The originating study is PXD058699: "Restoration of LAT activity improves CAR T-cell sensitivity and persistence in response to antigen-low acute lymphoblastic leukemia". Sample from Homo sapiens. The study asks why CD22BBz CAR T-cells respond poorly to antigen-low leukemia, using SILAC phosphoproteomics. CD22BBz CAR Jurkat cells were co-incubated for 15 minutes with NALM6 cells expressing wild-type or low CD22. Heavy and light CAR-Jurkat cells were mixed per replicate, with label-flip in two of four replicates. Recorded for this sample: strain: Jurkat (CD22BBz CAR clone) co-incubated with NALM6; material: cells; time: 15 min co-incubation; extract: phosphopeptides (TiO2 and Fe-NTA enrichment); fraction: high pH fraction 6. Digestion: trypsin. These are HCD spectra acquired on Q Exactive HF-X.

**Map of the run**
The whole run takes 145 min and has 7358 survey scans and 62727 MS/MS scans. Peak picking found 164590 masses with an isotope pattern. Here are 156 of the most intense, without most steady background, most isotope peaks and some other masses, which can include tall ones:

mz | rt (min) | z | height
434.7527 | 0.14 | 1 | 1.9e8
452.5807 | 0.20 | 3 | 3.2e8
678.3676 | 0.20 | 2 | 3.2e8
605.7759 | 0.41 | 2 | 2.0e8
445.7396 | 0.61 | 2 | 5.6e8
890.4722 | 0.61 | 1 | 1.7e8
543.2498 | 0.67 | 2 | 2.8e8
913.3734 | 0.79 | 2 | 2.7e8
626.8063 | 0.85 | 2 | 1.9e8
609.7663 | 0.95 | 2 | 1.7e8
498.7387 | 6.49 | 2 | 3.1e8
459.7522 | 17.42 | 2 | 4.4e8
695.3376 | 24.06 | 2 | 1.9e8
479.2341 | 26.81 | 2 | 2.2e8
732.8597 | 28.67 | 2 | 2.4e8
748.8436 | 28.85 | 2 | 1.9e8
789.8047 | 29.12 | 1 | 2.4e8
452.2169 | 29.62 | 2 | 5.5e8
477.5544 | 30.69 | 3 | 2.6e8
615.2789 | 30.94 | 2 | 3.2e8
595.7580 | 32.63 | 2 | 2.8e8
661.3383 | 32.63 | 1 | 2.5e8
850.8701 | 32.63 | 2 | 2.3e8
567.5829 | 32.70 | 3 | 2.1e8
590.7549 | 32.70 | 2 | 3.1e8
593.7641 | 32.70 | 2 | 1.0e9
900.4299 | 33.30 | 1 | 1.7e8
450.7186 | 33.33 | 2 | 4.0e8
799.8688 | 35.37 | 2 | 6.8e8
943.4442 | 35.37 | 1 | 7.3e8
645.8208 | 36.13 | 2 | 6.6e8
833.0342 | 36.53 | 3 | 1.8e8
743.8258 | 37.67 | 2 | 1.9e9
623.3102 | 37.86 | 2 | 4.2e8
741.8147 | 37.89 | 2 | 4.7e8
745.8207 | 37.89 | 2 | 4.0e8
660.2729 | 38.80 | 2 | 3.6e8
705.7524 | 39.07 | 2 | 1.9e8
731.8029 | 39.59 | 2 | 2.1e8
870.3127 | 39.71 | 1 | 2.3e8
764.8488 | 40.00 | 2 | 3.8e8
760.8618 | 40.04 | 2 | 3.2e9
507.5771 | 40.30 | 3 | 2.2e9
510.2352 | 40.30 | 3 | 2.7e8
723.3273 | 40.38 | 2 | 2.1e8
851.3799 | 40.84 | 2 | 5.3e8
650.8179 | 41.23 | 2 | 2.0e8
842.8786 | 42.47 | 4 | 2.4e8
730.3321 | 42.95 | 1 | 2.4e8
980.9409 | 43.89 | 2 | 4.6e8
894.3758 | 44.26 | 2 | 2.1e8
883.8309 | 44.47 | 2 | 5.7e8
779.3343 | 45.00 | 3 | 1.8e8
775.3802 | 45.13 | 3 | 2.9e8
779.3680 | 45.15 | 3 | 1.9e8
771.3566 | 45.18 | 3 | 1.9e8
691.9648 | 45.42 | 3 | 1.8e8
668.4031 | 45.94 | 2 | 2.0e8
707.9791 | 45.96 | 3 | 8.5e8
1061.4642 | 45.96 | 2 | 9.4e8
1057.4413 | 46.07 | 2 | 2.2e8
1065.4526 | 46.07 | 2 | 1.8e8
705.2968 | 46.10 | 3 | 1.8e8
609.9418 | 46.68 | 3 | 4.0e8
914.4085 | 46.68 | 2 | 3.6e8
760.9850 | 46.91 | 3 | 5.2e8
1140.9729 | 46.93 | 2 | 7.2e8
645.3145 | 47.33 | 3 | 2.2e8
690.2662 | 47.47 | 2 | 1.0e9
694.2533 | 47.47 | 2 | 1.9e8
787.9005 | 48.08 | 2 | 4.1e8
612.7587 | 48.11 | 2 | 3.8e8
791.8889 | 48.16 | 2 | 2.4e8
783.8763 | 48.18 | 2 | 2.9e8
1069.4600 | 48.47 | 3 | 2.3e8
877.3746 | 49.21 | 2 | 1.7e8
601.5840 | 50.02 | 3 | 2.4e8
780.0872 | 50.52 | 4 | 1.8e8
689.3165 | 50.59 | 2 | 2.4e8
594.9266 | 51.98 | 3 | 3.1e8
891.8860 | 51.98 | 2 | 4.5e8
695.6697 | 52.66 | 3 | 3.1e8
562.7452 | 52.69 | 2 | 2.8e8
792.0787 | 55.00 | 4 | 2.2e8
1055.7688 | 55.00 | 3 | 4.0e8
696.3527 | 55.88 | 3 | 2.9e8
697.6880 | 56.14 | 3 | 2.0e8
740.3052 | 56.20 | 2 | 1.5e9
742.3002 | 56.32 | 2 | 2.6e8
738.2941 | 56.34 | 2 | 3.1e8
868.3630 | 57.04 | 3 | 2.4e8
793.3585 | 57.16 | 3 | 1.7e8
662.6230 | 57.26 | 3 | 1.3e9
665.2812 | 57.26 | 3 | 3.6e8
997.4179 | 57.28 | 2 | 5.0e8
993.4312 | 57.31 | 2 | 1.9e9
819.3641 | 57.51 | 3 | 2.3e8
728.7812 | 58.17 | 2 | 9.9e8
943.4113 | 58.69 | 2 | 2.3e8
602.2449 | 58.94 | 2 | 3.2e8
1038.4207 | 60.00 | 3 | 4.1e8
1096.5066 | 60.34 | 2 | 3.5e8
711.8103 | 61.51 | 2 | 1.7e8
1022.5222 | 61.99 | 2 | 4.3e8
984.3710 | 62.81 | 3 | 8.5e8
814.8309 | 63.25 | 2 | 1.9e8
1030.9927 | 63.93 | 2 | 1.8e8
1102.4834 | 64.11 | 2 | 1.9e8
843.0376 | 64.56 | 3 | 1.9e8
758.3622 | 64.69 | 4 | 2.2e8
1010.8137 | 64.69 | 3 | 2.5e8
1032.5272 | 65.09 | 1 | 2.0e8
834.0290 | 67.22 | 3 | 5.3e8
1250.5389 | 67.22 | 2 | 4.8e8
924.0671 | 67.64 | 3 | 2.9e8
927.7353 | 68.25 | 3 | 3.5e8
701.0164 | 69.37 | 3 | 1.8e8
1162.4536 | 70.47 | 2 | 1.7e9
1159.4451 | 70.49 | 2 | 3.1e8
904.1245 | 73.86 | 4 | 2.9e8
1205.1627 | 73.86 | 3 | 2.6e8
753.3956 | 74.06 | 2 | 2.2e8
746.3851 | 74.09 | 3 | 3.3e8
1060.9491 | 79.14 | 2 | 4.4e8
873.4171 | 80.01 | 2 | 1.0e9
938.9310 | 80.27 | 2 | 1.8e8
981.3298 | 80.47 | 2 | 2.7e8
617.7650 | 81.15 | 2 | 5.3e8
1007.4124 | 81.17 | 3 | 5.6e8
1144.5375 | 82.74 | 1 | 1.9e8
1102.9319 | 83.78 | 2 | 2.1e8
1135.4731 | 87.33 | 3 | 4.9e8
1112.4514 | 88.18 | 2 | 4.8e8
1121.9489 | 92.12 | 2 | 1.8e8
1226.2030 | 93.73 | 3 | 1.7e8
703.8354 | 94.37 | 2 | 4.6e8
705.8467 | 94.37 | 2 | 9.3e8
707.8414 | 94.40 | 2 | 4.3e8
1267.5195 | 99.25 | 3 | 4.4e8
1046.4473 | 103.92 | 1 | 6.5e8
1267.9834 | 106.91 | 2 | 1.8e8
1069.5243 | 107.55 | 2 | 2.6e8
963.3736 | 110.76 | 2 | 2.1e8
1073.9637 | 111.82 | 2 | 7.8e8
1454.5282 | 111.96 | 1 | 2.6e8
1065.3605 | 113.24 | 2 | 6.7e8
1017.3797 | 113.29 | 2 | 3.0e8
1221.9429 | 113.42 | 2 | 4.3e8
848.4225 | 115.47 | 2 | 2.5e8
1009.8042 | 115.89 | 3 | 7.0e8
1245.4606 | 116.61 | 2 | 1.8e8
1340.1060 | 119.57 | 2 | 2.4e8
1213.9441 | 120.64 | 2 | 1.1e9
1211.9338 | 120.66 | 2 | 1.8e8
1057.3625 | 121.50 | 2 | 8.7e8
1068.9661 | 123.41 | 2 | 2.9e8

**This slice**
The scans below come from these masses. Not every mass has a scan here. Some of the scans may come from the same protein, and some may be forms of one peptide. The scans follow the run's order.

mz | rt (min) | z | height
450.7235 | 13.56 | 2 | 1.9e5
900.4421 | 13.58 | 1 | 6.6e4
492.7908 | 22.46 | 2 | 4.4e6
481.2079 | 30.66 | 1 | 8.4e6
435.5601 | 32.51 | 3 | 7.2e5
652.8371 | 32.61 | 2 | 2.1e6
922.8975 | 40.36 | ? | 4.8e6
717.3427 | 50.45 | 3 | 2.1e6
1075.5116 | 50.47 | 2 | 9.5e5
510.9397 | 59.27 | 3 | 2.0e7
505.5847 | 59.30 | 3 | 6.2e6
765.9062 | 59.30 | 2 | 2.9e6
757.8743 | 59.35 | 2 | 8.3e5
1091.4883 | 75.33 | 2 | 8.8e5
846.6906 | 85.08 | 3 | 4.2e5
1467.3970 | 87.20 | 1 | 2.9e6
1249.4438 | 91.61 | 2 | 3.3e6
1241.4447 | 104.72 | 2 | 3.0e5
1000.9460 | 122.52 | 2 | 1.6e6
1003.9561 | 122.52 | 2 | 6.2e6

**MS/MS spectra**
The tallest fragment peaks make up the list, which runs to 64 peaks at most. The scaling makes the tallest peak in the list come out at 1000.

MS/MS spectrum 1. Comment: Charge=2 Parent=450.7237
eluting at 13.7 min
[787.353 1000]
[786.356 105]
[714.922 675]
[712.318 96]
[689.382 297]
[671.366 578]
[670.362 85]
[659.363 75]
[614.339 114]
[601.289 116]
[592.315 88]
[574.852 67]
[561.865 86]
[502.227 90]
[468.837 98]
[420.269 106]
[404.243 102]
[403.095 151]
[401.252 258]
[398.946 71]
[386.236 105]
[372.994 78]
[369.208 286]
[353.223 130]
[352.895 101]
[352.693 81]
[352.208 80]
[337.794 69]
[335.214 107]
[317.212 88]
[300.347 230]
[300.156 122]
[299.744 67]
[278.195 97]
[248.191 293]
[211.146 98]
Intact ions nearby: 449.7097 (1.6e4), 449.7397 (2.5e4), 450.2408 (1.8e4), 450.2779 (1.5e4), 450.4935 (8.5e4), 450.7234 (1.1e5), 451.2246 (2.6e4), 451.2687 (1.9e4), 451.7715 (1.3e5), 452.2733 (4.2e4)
Suggested sequence: IGEVSS[Phospho]PK[Label:2H(4)] (95%)
Marked peaks: y7 = 787.35, y7-H3PO4 = 689.38, y2 = 248.19, b3 = 300.16, y5 = 601.29, y4-H3PO4 = 404.24, y6-H2O = 712.32, y4 = 502.23, y3-H3PO4 = 317.21

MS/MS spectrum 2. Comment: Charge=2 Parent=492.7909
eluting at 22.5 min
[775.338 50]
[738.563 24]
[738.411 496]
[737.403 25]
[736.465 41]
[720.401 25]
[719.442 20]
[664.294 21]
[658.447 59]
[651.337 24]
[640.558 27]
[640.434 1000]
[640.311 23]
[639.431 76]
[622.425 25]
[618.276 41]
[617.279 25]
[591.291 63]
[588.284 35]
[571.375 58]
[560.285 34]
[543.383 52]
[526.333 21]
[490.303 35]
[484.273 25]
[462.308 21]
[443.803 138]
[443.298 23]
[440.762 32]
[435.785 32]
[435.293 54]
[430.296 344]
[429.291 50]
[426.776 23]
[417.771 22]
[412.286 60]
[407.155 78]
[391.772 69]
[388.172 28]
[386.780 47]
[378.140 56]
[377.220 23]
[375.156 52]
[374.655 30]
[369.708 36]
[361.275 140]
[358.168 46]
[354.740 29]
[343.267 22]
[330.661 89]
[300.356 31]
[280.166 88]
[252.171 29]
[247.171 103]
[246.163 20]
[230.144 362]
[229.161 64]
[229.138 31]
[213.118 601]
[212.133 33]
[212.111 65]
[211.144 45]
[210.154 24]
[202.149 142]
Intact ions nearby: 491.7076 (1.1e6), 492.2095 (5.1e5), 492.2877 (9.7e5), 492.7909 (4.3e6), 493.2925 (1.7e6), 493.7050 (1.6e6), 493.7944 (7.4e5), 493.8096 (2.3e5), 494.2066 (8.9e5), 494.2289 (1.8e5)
Suggested sequence: NK[Label:2H(4)]PLS[Phospho]PIK[Label:2H(4)] (99%)
Marked peaks: y6-H3PO4 = 640.43, y6 = 738.41, b2-NH3 = 230.14, y4-H3PO4 = 430.30, y3 = 361.28, precursor-H3PO4(2+) = 443.80, b2 = 247.17, b4(2+) = 229.16, internal PLS[Phospho] = 378.14, y5-H3PO4 = 543.38, y7-H3PO4(2+) = 386.78, internal PL = 211.14, b7-H3PO4 = 736.47, y6(2+) = 369.71, internal PLS[Phospho]PI = 588.28, y6-H2O = 720.40, precursor-NH3(2+) = 484.27, y3-H2O = 343.27, b5-H3PO4 = 526.33

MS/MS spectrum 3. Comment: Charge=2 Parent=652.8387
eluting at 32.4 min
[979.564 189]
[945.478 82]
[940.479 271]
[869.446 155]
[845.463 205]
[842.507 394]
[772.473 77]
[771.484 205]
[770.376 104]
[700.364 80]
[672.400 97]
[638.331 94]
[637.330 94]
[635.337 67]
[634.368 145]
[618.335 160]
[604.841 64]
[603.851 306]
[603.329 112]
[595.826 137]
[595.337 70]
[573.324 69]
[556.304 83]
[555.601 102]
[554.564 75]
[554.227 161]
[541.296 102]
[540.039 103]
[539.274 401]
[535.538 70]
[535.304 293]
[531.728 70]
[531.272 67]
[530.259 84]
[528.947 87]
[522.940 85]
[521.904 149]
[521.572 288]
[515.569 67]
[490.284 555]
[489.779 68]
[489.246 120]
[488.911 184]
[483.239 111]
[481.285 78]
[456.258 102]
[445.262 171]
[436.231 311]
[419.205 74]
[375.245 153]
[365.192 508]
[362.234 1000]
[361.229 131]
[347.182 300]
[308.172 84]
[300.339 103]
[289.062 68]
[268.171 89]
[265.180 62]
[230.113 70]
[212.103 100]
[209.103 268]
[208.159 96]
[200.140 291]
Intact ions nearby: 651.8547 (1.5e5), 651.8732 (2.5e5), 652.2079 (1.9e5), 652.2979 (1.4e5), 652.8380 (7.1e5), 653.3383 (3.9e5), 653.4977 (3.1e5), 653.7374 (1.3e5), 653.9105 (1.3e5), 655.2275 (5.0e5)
Suggested sequence: NLHAVVQT[Phospho]PGGK[Label:2H(4)] (99%)
Marked peaks: y4 = 362.23, y10-H3PO4(2+) = 490.28, b3 = 365.19, y10(2+) = 539.27, y9-H3PO4 = 842.51, b4 = 436.23, precursor-H3PO4(2+) = 603.85, b3-H2O = 347.18, b5 = 535.30, a2 = 200.14, y9 = 940.48, internal HA = 209.10, b8-H3PO4 = 845.46, y10-H3PO4 = 979.56, y8 = 869.45, b6 = 634.37, y7 = 770.38, internal PGG = 212.10, y7-H3PO4 = 672.40, y2 = 208.16, internal HAV = 308.17, b4-NH3 = 419.21, y6-H3PO4 = 573.32, y3 = 265.18

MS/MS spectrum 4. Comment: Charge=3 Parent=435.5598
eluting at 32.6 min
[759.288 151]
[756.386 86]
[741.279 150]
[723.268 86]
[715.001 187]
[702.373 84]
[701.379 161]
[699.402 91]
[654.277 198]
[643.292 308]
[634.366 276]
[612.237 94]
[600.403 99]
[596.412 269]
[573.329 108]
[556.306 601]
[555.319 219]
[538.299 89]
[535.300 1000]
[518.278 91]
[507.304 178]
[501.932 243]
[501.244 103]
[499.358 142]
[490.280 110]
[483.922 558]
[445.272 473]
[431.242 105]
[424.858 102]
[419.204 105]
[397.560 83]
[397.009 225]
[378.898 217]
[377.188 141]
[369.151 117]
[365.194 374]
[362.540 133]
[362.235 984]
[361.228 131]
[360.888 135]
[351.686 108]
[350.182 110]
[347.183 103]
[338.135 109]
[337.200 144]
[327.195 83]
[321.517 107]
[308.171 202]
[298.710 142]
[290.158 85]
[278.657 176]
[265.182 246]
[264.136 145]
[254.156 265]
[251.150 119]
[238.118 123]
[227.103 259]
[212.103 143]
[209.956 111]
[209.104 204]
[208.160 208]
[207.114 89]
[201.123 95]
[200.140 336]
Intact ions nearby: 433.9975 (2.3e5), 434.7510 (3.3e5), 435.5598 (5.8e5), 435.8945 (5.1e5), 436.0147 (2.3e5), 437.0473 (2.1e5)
Same neutral mass as scan 3, in a different charge state and at about the same time. Recurring here: that scan's b3, b5, b6, y2, y3 and y4.
Suggested sequence: NLHAVVQT[Phospho]PGGK[Label:2H(4)] (99%)
Marked peaks: b5 = 535.30, y4 = 362.24, y5-H3PO4 = 445.27, b3 = 365.19, a2 = 200.14, b6 = 634.37, y3 = 265.18, y2 = 208.16, internal HAV = 308.17, y6-NH3 = 654.28, a5 = 507.30, a3 = 337.20, internal PGG = 212.10, y6-H3PO4 = 573.33, b4-NH3 = 419.20, b3-H2O = 347.18, b5-NH3 = 518.28

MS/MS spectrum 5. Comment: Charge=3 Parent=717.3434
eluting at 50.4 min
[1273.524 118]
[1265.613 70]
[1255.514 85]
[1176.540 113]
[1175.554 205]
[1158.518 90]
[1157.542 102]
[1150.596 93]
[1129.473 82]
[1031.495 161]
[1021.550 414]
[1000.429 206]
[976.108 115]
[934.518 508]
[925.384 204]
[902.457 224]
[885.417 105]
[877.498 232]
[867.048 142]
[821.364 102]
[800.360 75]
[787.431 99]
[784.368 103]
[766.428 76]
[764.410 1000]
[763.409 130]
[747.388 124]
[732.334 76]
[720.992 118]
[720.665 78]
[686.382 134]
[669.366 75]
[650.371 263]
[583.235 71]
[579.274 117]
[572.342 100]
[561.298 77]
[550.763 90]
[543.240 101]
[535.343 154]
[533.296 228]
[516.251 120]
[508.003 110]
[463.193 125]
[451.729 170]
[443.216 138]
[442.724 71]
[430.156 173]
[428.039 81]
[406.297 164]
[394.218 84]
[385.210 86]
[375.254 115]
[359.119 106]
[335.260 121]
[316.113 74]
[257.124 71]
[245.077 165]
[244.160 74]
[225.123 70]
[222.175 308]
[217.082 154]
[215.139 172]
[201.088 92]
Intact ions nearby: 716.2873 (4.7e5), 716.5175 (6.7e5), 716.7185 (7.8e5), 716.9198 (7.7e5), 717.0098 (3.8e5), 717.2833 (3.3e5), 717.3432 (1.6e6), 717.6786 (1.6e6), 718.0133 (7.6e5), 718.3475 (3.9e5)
Suggested sequence: K[Label:2H(4)]ELS[Phospho]QNTDESGLNDEAIAK[Label:2H(4)] (98%)
Marked peaks: y7 = 764.41, y9 = 934.52, y10 = 1021.55, y2 = 222.18, y6 = 650.37, y8 = 877.50, b8-H3PO4 = 902.46, b8 = 1000.43, b11-H3PO4 = 1175.55, internal NDEA = 430.16, b8-H3PO4(2+) = 451.73, internal DE = 245.08, y4 = 406.30, b9-H3PO4 = 1031.50, y5 = 535.34, internal TD = 217.08, b6-H3PO4 = 686.38, y7-NH3 = 747.39, y3 = 335.26, b9-H3PO4(2+) = 516.25, b11 = 1273.52, b3 = 375.25, internal NDE = 359.12, b7 = 885.42, b6 = 784.37, b5-H3PO4 = 572.34, b7-H3PO4 = 787.43, y11 = 1150.60, internal EA = 201.09, internal EAIA = 385.21, b11-H2O = 1255.51, b7-H3PO4(2+) = 394.22, b9 = 1129.47, y14-NH3(2+) = 732.33, b2-H2O = 244.16, internal DEA = 316.11, y12 = 1265.61

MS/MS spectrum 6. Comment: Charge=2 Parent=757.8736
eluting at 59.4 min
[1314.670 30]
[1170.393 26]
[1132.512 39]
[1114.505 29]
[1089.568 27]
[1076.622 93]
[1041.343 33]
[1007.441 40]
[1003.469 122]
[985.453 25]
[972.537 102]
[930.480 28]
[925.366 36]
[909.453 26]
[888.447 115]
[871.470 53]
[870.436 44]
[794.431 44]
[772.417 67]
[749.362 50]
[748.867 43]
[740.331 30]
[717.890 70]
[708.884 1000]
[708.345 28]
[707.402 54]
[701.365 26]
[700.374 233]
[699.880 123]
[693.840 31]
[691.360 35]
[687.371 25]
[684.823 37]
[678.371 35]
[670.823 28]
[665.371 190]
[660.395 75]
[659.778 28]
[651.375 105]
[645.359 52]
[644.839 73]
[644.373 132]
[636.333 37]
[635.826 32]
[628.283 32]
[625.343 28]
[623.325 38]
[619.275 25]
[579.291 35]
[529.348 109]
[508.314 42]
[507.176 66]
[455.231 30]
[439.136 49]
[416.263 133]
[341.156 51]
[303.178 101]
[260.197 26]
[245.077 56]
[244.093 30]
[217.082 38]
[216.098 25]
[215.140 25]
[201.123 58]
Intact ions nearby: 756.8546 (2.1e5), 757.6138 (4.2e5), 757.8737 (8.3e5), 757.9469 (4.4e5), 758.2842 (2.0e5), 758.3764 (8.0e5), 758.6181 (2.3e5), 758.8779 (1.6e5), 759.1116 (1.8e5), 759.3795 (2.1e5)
Suggested sequence: DRS[Phospho]PSRLDTFLK (99%)
Marked peaks: precursor-H3PO4(2+) = 708.88, y11(2+) = 700.37, y11-H3PO4(2+) = 651.38, y9 = 1076.62, b3-H3PO4 = 341.16, precursor-NH3(2+) = 749.36, b3 = 439.14, b7-H3PO4 = 794.43, precursor-H2O(2+) = 748.87, y4 = 508.31, b8 = 1007.44, b11(2+) = 684.82, b11-H3PO4(2+) M+1 = 636.33, y11-H2O(2+) = 691.36, b10-H3PO4(2+) = 579.29, b10(2+) = 628.28, b11-H3PO4(2+) = 635.83, b8-H3PO4(2+) = 455.23, b8-H3PO4 = 909.45, y2 = 260.20, b10-H2O(2+) = 619.28

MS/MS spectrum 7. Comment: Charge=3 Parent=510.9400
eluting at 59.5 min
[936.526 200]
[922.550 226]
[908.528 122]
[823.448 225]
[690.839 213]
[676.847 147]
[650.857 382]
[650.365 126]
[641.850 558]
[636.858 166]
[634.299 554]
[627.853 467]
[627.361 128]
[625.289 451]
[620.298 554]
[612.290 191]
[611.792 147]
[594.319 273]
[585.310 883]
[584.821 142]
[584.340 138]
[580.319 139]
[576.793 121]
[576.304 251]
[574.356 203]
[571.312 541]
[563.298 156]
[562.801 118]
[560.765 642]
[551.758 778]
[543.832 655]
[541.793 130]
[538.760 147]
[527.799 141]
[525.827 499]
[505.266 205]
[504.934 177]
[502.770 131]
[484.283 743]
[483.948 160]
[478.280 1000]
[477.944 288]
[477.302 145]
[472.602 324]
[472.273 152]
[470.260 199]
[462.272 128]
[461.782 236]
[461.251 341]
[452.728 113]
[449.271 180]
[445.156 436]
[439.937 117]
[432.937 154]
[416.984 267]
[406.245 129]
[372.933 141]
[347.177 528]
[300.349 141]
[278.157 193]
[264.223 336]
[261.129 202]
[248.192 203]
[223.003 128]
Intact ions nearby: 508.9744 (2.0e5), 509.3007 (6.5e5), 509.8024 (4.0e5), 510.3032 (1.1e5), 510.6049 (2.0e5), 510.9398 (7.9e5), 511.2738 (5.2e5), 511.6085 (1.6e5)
Suggested sequence: DR[Label:13C(6)]S[Phospho]PSR[Label:13C(6)]LDTFLK[Label:2H(4)] (99%)
Marked peaks: precursor-H3PO4(3+) = 478.28, b10-H3PO4(2+) = 585.31, b9-H2O(2+) = 551.76, y9(2+) = 543.83, b9(2+) = 560.77, b11-H3PO4(2+) = 641.85, b10(2+) = 634.30, b3-H3PO4 = 347.18, b10-H2O(2+) = 625.29, b3 = 445.16, b8-H3PO4(2+) = 461.25, y2 = 264.22, y11(3+) = 472.60, b11(2+) = 690.84, precursor-NH3(3+) = 505.27, b2-NH3 = 261.13, b2 = 278.16, precursor-H2O(3+) = 504.93, b7(2+) = 452.73

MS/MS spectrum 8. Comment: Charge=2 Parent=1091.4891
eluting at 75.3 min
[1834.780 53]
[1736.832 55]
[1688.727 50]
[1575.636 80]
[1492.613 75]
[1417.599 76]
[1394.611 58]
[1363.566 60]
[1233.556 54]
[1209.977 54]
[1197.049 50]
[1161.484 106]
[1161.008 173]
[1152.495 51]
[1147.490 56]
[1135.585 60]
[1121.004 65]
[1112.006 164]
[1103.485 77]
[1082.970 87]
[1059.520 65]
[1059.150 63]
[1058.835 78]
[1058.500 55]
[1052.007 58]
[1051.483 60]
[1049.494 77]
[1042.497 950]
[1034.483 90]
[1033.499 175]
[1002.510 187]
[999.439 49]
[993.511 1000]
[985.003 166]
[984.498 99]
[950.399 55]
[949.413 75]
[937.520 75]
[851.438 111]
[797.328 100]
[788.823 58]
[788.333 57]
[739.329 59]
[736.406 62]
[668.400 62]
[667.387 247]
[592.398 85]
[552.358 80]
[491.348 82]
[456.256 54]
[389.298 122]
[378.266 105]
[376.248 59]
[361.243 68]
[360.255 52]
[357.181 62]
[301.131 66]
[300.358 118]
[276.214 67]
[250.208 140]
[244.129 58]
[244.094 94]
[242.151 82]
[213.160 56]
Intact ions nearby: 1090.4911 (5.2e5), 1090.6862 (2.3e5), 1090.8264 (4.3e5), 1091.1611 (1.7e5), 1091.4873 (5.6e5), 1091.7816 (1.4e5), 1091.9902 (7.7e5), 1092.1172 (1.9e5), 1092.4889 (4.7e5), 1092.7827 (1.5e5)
Suggested sequence: R[Label:13C(6)]IIYDS[Phospho]DS[Phospho]ESEETLQVK[Label:2H(4)] (95%)
Marked peaks: precursor-H3PO4(2+) = 1042.50, b5 = 667.39, y2 = 250.21, b3 = 389.30, b7-H3PO4 = 851.44, y3 = 378.27, b13-H3PO4(2+) = 797.33, precursor-NH3(2+) = 1082.97, y5 = 592.40, internal LQ = 242.15, y4 = 491.35, b4 = 552.36, y12-H3PO4 = 1417.60, b7 = 949.41, b12-H3PO4 = 1492.61, y8 = 937.52, y3-NH3 = 361.24, b2 = 276.21, b6-H3PO4 = 736.41, b11-H3PO4 = 1363.57, y10-H3PO4 = 1135.59, b9-H3PO4 = 1147.49, y10 = 1233.56, b15-H3PO4 = 1834.78, y3-H2O = 360.26

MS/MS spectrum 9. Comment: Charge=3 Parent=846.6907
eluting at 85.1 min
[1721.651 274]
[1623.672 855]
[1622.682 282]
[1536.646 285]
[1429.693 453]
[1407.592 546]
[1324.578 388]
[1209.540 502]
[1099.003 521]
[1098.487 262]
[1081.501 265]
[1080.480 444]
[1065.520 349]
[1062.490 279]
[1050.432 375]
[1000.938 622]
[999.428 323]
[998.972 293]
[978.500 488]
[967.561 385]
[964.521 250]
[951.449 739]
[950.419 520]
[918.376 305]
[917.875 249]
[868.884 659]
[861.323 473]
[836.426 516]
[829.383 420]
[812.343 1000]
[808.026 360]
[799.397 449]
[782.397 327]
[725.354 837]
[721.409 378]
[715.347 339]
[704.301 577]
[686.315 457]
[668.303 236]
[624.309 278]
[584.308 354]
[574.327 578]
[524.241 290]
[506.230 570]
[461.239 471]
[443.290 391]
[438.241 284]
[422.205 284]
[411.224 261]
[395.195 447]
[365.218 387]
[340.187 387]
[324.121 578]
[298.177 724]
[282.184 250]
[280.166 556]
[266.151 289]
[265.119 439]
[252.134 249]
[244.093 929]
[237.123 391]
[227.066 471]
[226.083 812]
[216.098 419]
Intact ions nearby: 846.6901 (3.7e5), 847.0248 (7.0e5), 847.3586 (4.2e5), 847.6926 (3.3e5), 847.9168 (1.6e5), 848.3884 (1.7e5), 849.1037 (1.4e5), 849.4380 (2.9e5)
Suggested sequence: QDPVTYISET[Phospho]DEEDDFMC[Carbamidomethyl]K[Label:2H(4)]K[Label:2H(4)] (80%); or QDPVTYIS[Phospho]ETDEEDDFMC[Carbamidomethyl]K[Label:2H(4)]K[Label:2H(4)] (15%)
The doubt is over which residue is modified.
Marked peaks (top candidate): y13-H3PO4(2+) = 812.34, b2 = 244.09, y13-H3PO4 = 1623.67, b2-H2O = 226.08, y7 = 951.45, internal PVT = 298.18, y14-H3PO4(2+) = 868.88, y16-H3PO4(2+) = 1000.94, b3-NH3 = 324.12, y4 = 574.33, y11-H3PO4(2+) = 704.30, internal PVT-H2O = 280.17, y11-H3PO4 = 1407.59, y18-H3PO4(2+) = 1099.00, y15-H3PO4(2+) = 950.42, y6 = 836.43, y9 = 1209.54, y13(2+) = 861.32, b2-NH3 = 227.07, internal PVTY = 461.24, b6-H2O = 686.32, b7-H2O = 799.40, y8 = 1080.48, internal TY = 265.12, a2 = 216.10, internal TY-CO = 237.12, y3 = 443.29, y10 = 1324.58, y5 = 721.41, y14(2+) M+1 = 918.38, b5-NH3 = 524.24, y12-H3PO4 = 1536.65, b4-H2O = 422.21, y8-H2O = 1062.49, y13 = 1721.65, y14(2+) = 917.88

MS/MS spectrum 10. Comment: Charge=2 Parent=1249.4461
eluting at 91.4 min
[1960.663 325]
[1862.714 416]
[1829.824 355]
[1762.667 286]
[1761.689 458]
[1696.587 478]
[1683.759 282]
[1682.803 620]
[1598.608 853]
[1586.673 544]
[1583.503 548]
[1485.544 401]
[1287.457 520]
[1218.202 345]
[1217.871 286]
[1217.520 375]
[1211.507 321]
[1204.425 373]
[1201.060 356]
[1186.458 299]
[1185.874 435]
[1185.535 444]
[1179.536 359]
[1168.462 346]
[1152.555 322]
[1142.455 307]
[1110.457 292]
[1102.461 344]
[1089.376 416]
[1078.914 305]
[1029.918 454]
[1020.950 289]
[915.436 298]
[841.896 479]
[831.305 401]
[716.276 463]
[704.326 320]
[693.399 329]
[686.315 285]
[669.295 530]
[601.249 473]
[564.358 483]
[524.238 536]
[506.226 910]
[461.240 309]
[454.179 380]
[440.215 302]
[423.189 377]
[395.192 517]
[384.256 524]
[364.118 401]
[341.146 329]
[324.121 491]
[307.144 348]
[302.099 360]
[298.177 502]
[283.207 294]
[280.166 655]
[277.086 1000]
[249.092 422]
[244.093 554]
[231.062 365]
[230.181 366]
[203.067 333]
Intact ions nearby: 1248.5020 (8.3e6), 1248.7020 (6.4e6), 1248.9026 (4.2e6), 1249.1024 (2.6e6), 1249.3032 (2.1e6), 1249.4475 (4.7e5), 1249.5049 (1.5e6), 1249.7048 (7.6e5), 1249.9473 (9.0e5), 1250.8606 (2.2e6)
Suggested sequence: QDPVTYIS[Phospho]ET[Phospho]DEEDDFM[Oxidation]C[Carbamidomethyl]K (99%)
Marked peaks: internal PVT-H2O = 280.17, b2 = 244.09, y12-H3PO4 = 1583.50, b5-NH3 = 524.24, y10-H3PO4 = 1287.46, internal PVT = 298.18, b3-NH3 = 324.12, y13-H3PO4 = 1696.59, y4 = 601.25, y5 = 716.28, y8 = 1089.38, y6 = 831.31, y3 = 454.18, b4-NH3 = 423.19, y9 = 1204.43, y2 = 307.14, b3 = 341.15, b6 = 704.33, internal PVTY = 461.24, y17-H3PO4(2+) = 1078.91, b4 = 440.22, b6-H2O = 686.32

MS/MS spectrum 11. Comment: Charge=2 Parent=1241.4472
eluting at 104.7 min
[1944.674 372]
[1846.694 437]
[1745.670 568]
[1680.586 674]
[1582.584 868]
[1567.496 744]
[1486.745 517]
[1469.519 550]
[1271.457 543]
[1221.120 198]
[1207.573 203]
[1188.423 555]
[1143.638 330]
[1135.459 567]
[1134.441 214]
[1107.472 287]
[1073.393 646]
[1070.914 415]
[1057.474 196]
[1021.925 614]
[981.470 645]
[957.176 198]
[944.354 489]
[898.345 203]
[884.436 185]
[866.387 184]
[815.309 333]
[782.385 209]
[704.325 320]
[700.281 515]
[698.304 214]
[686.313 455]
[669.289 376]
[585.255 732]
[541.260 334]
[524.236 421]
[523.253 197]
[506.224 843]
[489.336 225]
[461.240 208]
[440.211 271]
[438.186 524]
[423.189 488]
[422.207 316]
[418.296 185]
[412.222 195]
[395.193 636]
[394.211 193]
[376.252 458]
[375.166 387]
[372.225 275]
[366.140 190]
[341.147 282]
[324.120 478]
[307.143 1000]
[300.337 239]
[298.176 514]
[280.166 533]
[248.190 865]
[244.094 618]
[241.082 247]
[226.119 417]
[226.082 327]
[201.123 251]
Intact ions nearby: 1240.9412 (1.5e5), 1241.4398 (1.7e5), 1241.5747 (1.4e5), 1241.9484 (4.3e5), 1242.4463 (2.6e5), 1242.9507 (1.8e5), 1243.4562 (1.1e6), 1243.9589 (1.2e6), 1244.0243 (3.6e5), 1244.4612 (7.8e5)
Relative to scan 10, the neutral mass is about 16.00 Da lighter. The peaks in common include that scan's b2, b3, b4, b6 and y2. Moved by the same mass: scan 10's y3 to 438.19, y4 to 585.26, y5 to 700.28, y6 to 815.31, y8 to 1073.39.
Suggested sequence: QDPVTYIS[Phospho]ET[Phospho]DEEDDFMC[Carbamidomethyl]K (99%)
Marked peaks: y2 = 307.14, y12-H3PO4 = 1567.50, y4 = 585.26, y13-H3PO4 = 1680.59, y8 = 1073.39, b2 = 244.09, y9 = 1188.42, y10-H3PO4 = 1271.46, internal PVT-H2O = 280.17, y3 = 438.19, y5 = 700.28, internal PVT = 298.18, y7 = 944.35, b4-NH3 = 423.19, b3-NH3 = 324.12, b6-H2O = 686.31, b5-NH3 = 524.24, y17-H3PO4(2+) = 1070.91, b5 = 541.26, y6 = 815.31, b2-H2O = 226.08, b6 = 704.33, b4-H2O = 422.21, b3 = 341.15, b4 = 440.21, internal VT = 201.12, internal PVTY = 461.24, b5-H2O = 523.25, a4 = 412.22

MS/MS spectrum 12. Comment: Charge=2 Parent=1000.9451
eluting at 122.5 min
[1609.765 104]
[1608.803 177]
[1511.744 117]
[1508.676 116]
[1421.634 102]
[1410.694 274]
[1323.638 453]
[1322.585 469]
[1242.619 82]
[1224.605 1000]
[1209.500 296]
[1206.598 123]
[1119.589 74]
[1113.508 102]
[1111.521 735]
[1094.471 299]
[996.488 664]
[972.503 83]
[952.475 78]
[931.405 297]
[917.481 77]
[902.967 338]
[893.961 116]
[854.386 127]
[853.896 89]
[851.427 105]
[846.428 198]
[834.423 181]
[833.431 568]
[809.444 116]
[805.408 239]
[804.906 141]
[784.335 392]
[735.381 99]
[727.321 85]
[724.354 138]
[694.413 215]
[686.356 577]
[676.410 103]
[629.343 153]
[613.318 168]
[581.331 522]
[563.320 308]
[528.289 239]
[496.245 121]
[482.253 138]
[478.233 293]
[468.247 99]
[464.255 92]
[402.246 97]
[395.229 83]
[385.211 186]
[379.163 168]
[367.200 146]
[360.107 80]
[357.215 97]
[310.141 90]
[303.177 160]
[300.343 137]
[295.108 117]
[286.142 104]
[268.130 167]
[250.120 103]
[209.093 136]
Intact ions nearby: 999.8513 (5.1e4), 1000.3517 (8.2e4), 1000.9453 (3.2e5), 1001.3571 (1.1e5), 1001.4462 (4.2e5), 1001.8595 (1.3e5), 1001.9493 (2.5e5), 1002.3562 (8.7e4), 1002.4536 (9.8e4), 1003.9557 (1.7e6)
Suggested sequence: LT[Phospho]PTSVLDYFGTGS[Phospho]VQR (98%)
Marked peaks: y11-H3PO4 = 1224.61, y10-H3PO4 = 1111.52, y9-H3PO4 = 996.49, y7-H3PO4 = 686.36, y8-H3PO4 = 833.43, b6-H3PO4 = 581.33, y11 = 1322.59, y7 = 784.34, y9 = 1094.47, y8 = 931.41, y10 = 1209.50, y13-H3PO4 = 1410.69, y15-H3PO4(2+) M+1 = 805.41, y5-H3PO4 = 528.29, b7-H3PO4 = 694.41, internal PTSV = 385.21, y15-H3PO4 = 1608.80, internal PTSVLD = 613.32, internal PTS-H2O = 268.13, y2 = 303.18, y6-H3PO4 = 629.34, y15-H3PO4(2+) = 804.91, b2 = 295.11, y14-H3PO4 = 1511.74, y13 = 1508.68, b8-H3PO4 = 809.44, internal PTS = 286.14, y12 = 1421.63, y3 = 402.25, y15(2+) = 853.90, y6 = 727.32, b9-H3PO4 = 972.50, b4-H3PO4 = 395.23, b10-H3PO4 = 1119.59

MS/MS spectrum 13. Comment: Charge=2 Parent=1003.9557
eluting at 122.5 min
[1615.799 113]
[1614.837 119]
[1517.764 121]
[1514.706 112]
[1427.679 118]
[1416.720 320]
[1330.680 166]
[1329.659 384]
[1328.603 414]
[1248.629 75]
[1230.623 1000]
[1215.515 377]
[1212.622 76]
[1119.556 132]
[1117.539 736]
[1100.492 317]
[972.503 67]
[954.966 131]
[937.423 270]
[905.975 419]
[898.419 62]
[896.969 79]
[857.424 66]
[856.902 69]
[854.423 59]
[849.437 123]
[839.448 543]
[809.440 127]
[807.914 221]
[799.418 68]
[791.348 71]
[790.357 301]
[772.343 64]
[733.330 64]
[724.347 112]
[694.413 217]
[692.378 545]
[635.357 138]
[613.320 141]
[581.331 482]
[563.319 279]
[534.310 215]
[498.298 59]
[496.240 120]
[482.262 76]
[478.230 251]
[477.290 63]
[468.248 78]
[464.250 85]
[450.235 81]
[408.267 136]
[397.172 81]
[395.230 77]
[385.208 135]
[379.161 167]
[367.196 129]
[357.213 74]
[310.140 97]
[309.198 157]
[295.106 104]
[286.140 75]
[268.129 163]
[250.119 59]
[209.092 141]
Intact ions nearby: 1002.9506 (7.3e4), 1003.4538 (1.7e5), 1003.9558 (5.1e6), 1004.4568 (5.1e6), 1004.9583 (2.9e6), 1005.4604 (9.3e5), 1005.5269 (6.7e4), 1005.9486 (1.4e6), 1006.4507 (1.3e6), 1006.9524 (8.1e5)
Relative to scan 12, the neutral mass is about 6.02 Da heavier. Shared peaks include scan 12's b2. Moved by the same mass: that scan's y2 to 309.20, y3 to 408.27, y6 to 733.33, y7 to 790.36, y8 to 937.42.
Suggested sequence: LT[Phospho]PTSVLDYFGTGS[Phospho]VQR[Label:13C(6)] (99%)
Marked peaks: y11-H3PO4 = 1230.62, y10-H3PO4 = 1117.54, y7-H3PO4 = 692.38, y8-H3PO4 = 839.45, b6-H3PO4 = 581.33, y11 = 1328.60, y10 = 1215.52, y13-H3PO4 = 1416.72, y9 = 1100.49, y7 = 790.36, y8 = 937.42, y15-H3PO4(2+) = 807.91, b7-H3PO4 = 694.41, y5-H3PO4 = 534.31, internal PTS-H2O = 268.13, y2 = 309.20, internal PTSVLD = 613.32, y6-H3PO4 = 635.36, y3 = 408.27, internal PTSV = 385.21, precursor-H3PO4(2+) = 954.97, b8-H3PO4 = 809.44, y14-H3PO4 = 1517.76, y15-H3PO4 = 1614.84, y12 = 1427.68, y13 = 1514.71, b2 = 295.11, b4-H3PO4 = 395.23, b5-H3PO4 = 482.26, internal PTS = 286.14, y15(2+) = 856.90, b9-H3PO4 = 972.50, y6 = 733.33, y7-H2O = 772.34, y4-H3PO4 = 477.29, y16-H3PO4(2+) = 898.42

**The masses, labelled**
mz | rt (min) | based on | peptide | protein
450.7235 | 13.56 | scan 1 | IGEVSS[Phospho]PK[Label:2H(4)] | RFC1
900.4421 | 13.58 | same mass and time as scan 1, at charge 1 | IGEVSS[Phospho]PK[Label:2H(4)] | RFC1
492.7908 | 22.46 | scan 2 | NK[Label:2H(4)]PLS[Phospho]PIK[Label:2H(4)] | RFC1
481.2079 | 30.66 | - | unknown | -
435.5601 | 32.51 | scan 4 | NLHAVVQT[Phospho]PGGK[Label:2H(4)] | CEP135
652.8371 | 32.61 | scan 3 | NLHAVVQT[Phospho]PGGK[Label:2H(4)] | CEP135
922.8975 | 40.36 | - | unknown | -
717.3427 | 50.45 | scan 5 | K[Label:2H(4)]ELS[Phospho]QNTDESGLNDEAIAK[Label:2H(4)] | RFC1
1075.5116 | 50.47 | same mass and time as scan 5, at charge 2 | K[Label:2H(4)]ELS[Phospho]QNTDESGLNDEAIAK[Label:2H(4)] | RFC1
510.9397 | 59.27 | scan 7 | DR[Label:13C(6)]S[Phospho]PSR[Label:13C(6)]LDTFLK[Label:2H(4)] | CEP135
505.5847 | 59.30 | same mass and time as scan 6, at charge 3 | DRS[Phospho]PSRLDTFLK | CEP135
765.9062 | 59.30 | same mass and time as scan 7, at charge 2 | DR[Label:13C(6)]S[Phospho]PSR[Label:13C(6)]LDTFLK[Label:2H(4)] | CEP135
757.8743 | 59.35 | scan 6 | DRS[Phospho]PSRLDTFLK | CEP135
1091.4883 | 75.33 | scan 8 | R[Label:13C(6)]IIYDS[Phospho]DS[Phospho]ESEETLQVK[Label:2H(4)] | RFC1
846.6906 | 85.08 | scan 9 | QDPVTYISET[Phospho]DEEDDFMC[Carbamidomethyl]K[Label:2H(4)]K[Label:2H(4)] (site uncertain) | RFC1
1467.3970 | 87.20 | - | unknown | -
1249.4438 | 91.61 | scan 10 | QDPVTYIS[Phospho]ET[Phospho]DEEDDFM[Oxidation]C[Carbamidomethyl]K | RFC1
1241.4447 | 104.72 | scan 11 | QDPVTYIS[Phospho]ET[Phospho]DEEDDFMC[Carbamidomethyl]K | RFC1
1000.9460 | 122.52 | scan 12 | LT[Phospho]PTSVLDYFGTGS[Phospho]VQR | RFC1
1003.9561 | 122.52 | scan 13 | LT[Phospho]PTSVLDYFGTGS[Phospho]VQR[Label:13C(6)] | RFC1

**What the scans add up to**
- Scans 1, 2, 5, 8, 9, 10, 11, 12 and 13: 7 peptides of Replication factor C subunit 1 (RFC1, P35251). These scans cover residues 64-80, 101-120, 152-176, 187-205 and 307-314 of its 1148 residues.
- Scans 3, 4, 6 and 7: 2 peptides of Centrosomal protein of 135 kDa (CEP135, Q66GS9). These scans cover residues 149-160 and 437-448 of its 1140 residues.